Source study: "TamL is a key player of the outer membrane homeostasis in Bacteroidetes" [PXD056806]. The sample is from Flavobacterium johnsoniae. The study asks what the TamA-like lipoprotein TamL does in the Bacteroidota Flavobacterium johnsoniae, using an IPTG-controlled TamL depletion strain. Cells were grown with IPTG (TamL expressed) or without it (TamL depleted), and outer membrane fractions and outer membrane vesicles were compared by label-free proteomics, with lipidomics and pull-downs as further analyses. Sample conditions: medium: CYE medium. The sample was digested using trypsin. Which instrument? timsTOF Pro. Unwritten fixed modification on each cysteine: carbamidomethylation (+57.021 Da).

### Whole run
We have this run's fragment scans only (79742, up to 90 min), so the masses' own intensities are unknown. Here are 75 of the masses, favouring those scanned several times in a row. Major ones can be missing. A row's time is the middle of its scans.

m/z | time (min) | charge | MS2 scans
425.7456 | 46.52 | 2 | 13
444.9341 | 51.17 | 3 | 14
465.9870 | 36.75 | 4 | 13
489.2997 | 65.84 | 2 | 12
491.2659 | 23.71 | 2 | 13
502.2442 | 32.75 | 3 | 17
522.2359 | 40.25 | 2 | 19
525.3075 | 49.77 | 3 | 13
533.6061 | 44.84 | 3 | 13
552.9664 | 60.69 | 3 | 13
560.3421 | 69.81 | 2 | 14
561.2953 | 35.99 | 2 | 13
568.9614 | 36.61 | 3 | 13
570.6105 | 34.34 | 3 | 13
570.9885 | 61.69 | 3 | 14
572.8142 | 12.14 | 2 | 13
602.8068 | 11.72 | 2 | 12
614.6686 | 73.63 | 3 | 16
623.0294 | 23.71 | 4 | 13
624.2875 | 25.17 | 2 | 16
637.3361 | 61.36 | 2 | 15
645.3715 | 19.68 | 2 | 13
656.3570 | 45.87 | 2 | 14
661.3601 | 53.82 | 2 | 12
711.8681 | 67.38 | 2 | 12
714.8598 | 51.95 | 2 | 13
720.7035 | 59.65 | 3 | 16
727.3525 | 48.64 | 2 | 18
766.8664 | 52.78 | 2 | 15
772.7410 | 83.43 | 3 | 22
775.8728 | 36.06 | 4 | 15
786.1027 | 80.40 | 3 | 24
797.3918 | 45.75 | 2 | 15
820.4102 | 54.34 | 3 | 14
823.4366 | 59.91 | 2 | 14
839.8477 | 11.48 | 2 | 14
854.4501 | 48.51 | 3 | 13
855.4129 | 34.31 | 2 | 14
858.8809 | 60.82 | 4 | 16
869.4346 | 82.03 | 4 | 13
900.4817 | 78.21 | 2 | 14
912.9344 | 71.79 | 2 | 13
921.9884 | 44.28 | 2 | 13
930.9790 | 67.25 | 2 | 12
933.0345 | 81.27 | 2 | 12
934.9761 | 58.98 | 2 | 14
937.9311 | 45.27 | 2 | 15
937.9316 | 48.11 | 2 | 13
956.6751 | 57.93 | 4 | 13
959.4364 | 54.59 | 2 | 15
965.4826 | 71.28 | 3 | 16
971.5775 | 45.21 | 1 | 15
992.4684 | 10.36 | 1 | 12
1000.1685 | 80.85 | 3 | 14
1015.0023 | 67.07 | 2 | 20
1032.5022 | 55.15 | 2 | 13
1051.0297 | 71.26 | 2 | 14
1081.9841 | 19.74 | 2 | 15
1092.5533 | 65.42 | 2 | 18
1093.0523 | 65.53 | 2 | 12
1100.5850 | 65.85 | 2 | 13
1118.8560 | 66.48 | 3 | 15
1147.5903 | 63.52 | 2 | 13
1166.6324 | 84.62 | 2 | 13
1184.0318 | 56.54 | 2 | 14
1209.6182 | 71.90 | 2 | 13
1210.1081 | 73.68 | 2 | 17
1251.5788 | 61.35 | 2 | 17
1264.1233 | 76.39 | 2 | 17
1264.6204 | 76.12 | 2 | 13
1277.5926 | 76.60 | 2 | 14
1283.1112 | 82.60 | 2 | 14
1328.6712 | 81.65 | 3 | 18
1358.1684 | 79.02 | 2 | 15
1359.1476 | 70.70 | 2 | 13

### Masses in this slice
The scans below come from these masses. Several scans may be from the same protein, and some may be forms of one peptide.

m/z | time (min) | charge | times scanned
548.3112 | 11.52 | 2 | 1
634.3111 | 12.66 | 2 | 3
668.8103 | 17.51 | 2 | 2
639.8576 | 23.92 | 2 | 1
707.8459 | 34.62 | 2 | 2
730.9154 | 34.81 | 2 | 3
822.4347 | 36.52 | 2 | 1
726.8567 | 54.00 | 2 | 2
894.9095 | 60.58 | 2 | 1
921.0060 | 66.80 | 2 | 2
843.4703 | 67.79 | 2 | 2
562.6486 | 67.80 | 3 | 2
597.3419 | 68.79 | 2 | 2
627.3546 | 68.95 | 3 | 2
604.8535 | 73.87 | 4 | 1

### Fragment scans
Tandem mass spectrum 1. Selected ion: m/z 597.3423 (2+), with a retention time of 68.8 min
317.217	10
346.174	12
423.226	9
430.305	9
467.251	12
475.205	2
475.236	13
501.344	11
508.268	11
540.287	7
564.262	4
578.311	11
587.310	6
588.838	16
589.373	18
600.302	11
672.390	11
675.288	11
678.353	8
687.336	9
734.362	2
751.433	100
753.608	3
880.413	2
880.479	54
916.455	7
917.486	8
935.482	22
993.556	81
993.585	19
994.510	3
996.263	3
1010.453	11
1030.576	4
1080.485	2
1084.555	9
Ions assigned: 317.217: y3+; 430.305: y4+; 501.344: y5+; 588.838: parent-NH3++; 751.433: y7+; 880.479: y8+; 993.556: y9+
Peptide call: SILEYSALGIK - 99%
Protein: Beta-xylanase (SAMN05444388_12214, A0A1M5W1K5)

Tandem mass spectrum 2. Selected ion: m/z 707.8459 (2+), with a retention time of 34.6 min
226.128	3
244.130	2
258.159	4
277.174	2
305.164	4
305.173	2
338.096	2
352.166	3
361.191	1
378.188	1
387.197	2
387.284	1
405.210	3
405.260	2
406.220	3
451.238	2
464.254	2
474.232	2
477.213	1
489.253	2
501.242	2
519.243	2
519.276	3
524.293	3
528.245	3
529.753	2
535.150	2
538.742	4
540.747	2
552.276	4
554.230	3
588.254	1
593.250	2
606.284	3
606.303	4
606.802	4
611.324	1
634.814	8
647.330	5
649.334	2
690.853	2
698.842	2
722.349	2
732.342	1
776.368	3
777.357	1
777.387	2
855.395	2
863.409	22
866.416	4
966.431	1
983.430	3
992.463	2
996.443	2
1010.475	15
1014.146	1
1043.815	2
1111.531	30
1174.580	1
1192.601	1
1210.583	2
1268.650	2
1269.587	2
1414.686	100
Ions assigned: 387.197: b4-H2O+; 405.210: b4+; 519.276: y4+; 552.276: b5+; 647.330: y5+; 698.842: parent-H2O++; 776.368: y6+; 863.409: y7+; 992.463: y8-H2O+; 1010.475: y8+; 1111.531: y9+; 1192.601: y10-H2O+; 1210.583: y10+
Peptide call: FGVTFSEQDKEK - 99%
Protein: Outer membrane transport energization protein ExbD (Fjoh_0492, A5FMP3)

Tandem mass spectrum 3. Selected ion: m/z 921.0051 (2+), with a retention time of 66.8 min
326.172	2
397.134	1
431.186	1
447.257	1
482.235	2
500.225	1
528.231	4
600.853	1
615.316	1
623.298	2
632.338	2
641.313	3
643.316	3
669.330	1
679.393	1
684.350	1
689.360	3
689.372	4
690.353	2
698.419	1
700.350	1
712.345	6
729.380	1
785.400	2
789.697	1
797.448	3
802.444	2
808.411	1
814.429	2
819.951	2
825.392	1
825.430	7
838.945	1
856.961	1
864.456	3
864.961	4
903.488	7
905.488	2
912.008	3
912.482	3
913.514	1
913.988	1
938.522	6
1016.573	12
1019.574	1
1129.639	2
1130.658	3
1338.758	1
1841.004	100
Ions assigned: 326.172: b3+; 447.257: y4+; 528.231: b5+; 600.853: y12++; 615.316: y6-NH3+; 623.298: b6-H2O+; 632.338: y6+; 641.313: b6+; 689.360: y7+; 712.345: b7+; 802.444: y8+; 825.430: b8+; 838.945: b17-H2O++; 864.456: y17++; 864.961: y17++ isotope; 903.488: y9+; 912.008: parent-H2O++; 938.522: b9+; 1016.573: y10+; 1841.004: parent+
Peptide call: LPDSDLAIITIGQGKDGK - 99%
Protein: Outer membrane transport energization protein ExbD (Fjoh_0492, A5FMP3)

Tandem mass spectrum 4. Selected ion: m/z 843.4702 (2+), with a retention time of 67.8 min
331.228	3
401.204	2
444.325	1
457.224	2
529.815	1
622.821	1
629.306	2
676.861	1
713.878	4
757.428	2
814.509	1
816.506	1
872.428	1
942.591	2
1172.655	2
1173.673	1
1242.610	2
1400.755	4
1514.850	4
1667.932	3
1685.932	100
Ions assigned: 331.228: y3+; 401.204: b4+; 444.325: y4+; 629.306: b6+; 713.878: b13++; 757.428: y13++; 814.509: y7+; 872.428: b8+; 942.591: y8+; 1172.655: y10+; 1242.610: b11+; 1400.755: y12+; 1685.932: parent+
Peptide call: ATIDLDDKELQIAIK - 99%
Protein: Outer membrane transport energization protein ExbD (Fjoh_0492, A5FMP3)

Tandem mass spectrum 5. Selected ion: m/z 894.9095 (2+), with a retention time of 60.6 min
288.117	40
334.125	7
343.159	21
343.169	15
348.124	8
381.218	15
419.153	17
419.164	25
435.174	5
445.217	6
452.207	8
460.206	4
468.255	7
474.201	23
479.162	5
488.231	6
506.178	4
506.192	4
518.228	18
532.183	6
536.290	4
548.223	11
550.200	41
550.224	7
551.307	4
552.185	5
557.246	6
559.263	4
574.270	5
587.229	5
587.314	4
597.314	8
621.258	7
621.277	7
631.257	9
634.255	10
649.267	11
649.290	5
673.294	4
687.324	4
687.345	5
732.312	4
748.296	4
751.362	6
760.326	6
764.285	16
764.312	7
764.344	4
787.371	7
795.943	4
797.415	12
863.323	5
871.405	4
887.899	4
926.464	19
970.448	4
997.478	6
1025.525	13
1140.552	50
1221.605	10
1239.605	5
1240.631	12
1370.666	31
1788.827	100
Ions assigned: 288.117: b3+; 334.125: internal AMM; 381.218: y3+; 419.164: b4+; 468.255: y4+; 532.183: b5-H2O+; 550.200: b5+; 621.277: a6+; 631.257: b6-H2O+; 649.267: b6+; 751.362: y13++; 764.285: b7+; 764.312: b14-H2O++; 797.415: y7+; 926.464: y8+; 1025.525: y9+; 1140.552: y10+; 1221.605: y11-H2O+; 1239.605: y11+; 1370.666: y12+
Peptide call: TDAMMVDVESLESHPK - 99%
Protein: Outer membrane protein-like protein (Fjoh_3959, A5FCU8)

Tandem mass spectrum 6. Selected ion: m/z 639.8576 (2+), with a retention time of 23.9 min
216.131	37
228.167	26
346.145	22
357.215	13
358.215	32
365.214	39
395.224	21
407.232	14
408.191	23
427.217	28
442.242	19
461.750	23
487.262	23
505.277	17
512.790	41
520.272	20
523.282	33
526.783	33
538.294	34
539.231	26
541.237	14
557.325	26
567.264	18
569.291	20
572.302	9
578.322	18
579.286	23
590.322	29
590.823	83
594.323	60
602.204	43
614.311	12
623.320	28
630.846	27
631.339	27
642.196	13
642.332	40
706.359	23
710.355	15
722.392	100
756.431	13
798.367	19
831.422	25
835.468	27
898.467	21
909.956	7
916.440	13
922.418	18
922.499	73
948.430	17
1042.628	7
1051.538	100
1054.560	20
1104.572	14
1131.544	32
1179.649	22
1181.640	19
Ions assigned: 228.167: b2+; 357.215: b3+; 365.214: y3+; 407.232: b8++; 427.217: b4-NH3+; 461.750: y9++; 505.277: y5-H2O+; 523.282: y5+; 557.325: b5+; 590.322: y11++; 594.323: y6+; 630.846: parent-H2O++; 631.339: parent-NH3++; 722.392: y7+; 756.431: b7+; 835.468: y8+; 922.499: y9+; 1051.538: y10+; 1179.649: y11+
Peptide call: VKESIQAGTFAK - 99%
Protein: Uncharacterized protein (SAMN05444388_108113, A0A1M5REJ3)

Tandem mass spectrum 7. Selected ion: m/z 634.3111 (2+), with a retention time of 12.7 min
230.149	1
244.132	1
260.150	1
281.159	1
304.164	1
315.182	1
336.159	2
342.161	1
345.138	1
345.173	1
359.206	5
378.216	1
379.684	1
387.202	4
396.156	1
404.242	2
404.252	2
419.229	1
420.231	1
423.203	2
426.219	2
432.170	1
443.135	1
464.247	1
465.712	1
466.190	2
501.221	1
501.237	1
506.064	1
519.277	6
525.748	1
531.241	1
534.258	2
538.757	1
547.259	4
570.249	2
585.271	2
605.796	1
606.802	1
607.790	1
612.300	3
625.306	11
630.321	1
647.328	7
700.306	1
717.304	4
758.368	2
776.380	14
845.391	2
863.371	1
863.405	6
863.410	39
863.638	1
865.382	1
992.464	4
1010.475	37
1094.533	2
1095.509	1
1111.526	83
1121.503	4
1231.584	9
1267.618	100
Against scan 2, the neutral mass is about 147.07 Da lighter. The peaks in common include that scan's y4+, y5+, y6+, y7+, y8+ and y9+.
Ions assigned: 230.149: a3+; 345.138: internal SEQ; 379.684: y6-H2O++; 387.202: b4-H2O+; 404.252: y3+; 423.203: y7-H2O++; 519.277: y4+; 547.259: y9-H2O++; 605.796: y10++; 625.306: parent-H2O++; 630.321: y5-NH3+; 647.328: y5+; 758.368: y6-H2O+; 776.380: y6+; 845.391: y7-H2O+; 863.410: y7+; 992.464: b9+; 1010.475: y8+; 1111.526: y9+; 1121.503: b10+; 1267.618: parent+
Peptide call: GVTFSEQDKEK - 99%
Protein: Outer membrane transport energization protein ExbD (Fjoh_0492, A5FMP3)

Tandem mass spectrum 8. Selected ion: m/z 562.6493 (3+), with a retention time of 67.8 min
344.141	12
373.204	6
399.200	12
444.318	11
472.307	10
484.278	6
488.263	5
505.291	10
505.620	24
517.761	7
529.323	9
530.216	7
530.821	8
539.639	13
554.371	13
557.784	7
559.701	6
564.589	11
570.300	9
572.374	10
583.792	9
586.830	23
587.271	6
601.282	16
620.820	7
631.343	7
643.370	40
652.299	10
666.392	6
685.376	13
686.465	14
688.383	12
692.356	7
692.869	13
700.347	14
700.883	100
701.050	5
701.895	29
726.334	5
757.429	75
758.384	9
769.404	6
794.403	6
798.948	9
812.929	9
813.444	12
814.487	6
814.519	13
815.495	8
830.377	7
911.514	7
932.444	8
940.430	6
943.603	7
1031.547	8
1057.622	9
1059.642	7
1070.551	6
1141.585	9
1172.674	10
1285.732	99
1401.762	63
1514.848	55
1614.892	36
Ions assigned: 444.318: y4+; 484.278: internal ELQI; 529.323: y9++; 557.784: b10++; 572.374: y5+; 586.830: y10++; 643.370: y11++; 700.883: y12++; 726.334: b7-H2O+; 757.429: y13++; 798.948: y14-H2O++; 1057.622: y9+; 1285.732: y11+; 1614.892: y14+
Peptide call: ATIDLDDKELQIAIK - 99%
Protein: Outer membrane transport energization protein ExbD (Fjoh_0492, A5FMP3)

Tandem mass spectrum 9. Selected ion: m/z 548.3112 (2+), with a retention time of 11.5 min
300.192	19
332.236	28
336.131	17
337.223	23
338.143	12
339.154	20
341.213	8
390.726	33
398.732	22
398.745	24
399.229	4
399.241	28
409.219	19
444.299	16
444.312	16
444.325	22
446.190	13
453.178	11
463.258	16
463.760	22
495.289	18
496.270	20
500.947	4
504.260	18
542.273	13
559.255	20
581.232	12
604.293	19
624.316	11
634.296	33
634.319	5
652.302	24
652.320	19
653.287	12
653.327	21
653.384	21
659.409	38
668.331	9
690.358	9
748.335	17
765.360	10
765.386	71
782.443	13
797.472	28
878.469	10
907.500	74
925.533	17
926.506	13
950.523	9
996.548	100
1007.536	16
Ions assigned: 338.143: internal AEH; 398.732: y7++; 444.312: y4+; 463.258: y8++; 634.296: b6-H2O+; 652.302: b6+; 659.409: y6+; 765.386: b7+; 878.469: b8+; 907.500: y8-H2O+; 996.548: y9+
Peptide call: VAEHSQIIAK - 99%
Protein: L-arabinose isomerase (araA, A5FKW3)

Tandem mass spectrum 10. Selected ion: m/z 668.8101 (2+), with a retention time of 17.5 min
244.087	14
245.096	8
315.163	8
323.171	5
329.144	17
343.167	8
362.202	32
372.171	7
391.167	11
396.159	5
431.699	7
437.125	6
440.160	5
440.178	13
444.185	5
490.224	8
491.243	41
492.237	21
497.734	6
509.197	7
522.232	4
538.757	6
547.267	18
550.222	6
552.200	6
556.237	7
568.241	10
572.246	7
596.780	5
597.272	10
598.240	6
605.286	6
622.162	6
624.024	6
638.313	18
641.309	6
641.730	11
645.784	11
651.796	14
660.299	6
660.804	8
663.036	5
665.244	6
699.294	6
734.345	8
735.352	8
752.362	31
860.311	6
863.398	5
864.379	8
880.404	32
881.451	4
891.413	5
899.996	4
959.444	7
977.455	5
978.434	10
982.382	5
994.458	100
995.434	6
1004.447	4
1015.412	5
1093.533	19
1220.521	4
Ions assigned: 329.144: internal DVN; 343.167: b4+; 362.202: y4+; 431.699: y8-H2O++; 440.178: b5-NH3+; 491.243: y5+; 497.734: y9++; 538.757: y10-NH3++; 547.267: y10++; 568.241: b6-NH3+; 638.313: y6+; 660.299: parent-NH3++; 660.804: parent-NH3++ isotope; 699.294: b7+; 734.345: y7-H2O+; 752.362: y7+; 863.398: y8-NH3+; 880.404: y8+; 994.458: y9+; 1015.412: b10-NH3+; 1093.533: y10+
Peptide call: GADVNQNFEGSAK - 99%
Protein: Beta-xylanase (SAMN05444388_12214, A0A1M5W1K5)

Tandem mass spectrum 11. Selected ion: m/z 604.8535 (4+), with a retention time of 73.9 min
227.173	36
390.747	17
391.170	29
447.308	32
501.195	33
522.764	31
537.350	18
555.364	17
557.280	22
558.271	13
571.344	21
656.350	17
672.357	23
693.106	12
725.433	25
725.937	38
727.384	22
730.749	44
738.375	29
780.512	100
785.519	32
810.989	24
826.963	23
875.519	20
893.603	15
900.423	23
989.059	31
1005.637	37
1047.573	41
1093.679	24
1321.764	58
Ions assigned: 227.173: b2+; 447.308: y8++; 555.364: y5+; 725.433: y13++; 725.937: y13++ isotope; 730.749: y20+++; 780.512: y7+; 893.603: y8+; 989.059: y18++; 1093.679: y10+; 1321.764: y12+
Peptide call: LIVNEVEAVKPMAELPKLPVAR - 90%
Protein: L-arabinose isomerase (araA, A5FKW3)

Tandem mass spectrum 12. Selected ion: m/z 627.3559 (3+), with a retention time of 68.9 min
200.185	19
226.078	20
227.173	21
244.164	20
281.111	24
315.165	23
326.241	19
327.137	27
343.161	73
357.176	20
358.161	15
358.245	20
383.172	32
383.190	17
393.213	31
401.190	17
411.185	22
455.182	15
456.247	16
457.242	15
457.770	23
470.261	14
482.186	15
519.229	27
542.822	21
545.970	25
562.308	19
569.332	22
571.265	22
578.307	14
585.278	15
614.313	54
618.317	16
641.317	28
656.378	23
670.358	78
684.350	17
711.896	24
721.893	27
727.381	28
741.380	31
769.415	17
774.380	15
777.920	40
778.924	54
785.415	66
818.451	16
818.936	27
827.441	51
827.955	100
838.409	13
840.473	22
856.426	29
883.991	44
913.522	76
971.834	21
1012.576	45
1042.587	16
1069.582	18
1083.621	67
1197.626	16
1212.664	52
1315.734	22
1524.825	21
Ions assigned: 227.173: b2+; 244.164: y2+; 326.241: b3+; 343.161: internal VNE; 358.161: internal EVE; 393.213: y7++; 456.247: internal IVNE; 569.332: b5+; 656.378: y12++; 670.358: y6-H2O+; 711.896: y13-H2O++; 769.415: y14-NH3++; 777.920: y14++; 785.415: y7+; 818.451: y15-H2O++; 818.936: y15-NH3++; 827.441: y15++; 883.991: y16++; 913.522: y8+; 1012.576: y9+; 1083.621: y10+; 1212.664: y11+
Peptide call: LIVNEVEAVKPMAELPK - 99%
Protein: L-arabinose isomerase (araA, A5FKW3)

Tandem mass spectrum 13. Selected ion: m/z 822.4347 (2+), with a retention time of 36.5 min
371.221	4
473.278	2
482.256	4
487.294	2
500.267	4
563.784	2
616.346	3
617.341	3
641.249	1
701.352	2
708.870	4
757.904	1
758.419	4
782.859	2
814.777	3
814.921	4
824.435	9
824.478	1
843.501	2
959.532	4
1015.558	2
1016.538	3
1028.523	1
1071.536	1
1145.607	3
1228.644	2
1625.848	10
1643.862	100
Ions assigned: 482.256: b5-H2O+; 487.294: y4+; 500.267: b5+; 616.346: y5+; 757.904: y14++; 843.501: y7+; 1015.558: y9+; 1028.523: b10+; 1643.862: parent+
Peptide call: EVAVTEGDKVEAQIR - 90%
Protein: L-arabinose isomerase (araA, A5FKW3)

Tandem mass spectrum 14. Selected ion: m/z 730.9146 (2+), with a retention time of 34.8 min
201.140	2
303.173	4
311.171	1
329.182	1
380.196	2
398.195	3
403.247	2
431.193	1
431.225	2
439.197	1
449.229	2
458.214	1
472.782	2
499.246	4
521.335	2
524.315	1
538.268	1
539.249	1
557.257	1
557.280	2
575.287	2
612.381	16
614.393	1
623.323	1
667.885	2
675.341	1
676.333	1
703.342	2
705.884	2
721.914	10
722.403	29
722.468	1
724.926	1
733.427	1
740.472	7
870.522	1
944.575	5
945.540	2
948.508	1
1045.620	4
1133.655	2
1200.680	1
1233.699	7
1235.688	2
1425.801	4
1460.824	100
Ions assigned: none made
Peptide call: not identified

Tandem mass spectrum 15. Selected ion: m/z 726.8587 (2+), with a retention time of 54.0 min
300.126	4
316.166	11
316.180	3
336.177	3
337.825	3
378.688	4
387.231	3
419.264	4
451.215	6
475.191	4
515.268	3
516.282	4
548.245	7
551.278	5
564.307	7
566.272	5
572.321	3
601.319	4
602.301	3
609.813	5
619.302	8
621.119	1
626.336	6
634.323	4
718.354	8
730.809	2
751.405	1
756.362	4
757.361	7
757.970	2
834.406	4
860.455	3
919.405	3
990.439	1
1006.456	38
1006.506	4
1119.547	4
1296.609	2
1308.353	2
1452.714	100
Ions assigned: 316.166: b3-H2O+; 378.688: y6++; 451.215: y7-H2O++; 475.191: internal SYHS; 516.282: b5-H2O+; 551.278: y9-H2O++; 609.813: y10++; 619.302: y5+; 718.354: parent-NH3++; 756.362: y6+; 834.406: b7+; 1006.456: y8+; 1119.547: y9+; 1452.714: parent+
Peptide call: FSVISYHSLEDR - 90%
Protein: Ribosomal RNA small subunit methyltransferase H (rsmH, A5FIX6)

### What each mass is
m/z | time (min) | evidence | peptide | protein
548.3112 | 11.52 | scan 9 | VAEHSQIIAK | araA
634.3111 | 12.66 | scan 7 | GVTFSEQDKEK | Outer membrane transport energization protein ExbD (A5FMP3)
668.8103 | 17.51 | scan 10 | GADVNQNFEGSAK | Beta-xylanase (A0A1M5W1K5)
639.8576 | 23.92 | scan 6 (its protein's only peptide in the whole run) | VKESIQAGTFAK | Uncharacterized protein (A0A1M5REJ3) (rests on one peptide)
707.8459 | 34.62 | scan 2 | FGVTFSEQDKEK | Outer membrane transport energization protein ExbD (A5FMP3)
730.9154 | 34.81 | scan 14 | no label | -
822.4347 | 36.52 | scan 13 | EVAVTEGDKVEAQIR | araA
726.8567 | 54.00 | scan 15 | FSVISYHSLEDR | rsmH
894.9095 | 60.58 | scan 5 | TDAMMVDVESLESHPK | Outer membrane protein-like protein (A5FCU8)
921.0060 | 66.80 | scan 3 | LPDSDLAIITIGQGKDGK | Outer membrane transport energization protein ExbD (A5FMP3)
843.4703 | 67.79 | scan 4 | ATIDLDDKELQIAIK | Outer membrane transport energization protein ExbD (A5FMP3)
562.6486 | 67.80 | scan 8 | ATIDLDDKELQIAIK | Outer membrane transport energization protein ExbD (A5FMP3)
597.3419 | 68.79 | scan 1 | SILEYSALGIK | Beta-xylanase (A0A1M5W1K5)
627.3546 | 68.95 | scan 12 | LIVNEVEAVKPMAELPK | araA
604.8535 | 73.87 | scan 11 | LIVNEVEAVKPMAELPKLPVAR | araA

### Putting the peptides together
- Scans 1 and 10: 2 peptides of Beta-xylanase (SAMN05444388_12214, A0A1M5W1K5). These scans cover residues 243-253 and 272-284 of its 369 residues.
- Scans 2, 3, 4, 7 and 8: 4 peptides of Outer membrane transport energization protein ExbD (Fjoh_0492, A5FMP3). These scans cover residues 54-71, 95-106 and 158-172 of its 208 residues.
- Scans 9, 11, 12 and 13: 4 peptides of L-arabinose isomerase (araA, A5FKW3). These scans cover residues 27-36, 187-201 and 404-425 of its 502 residues.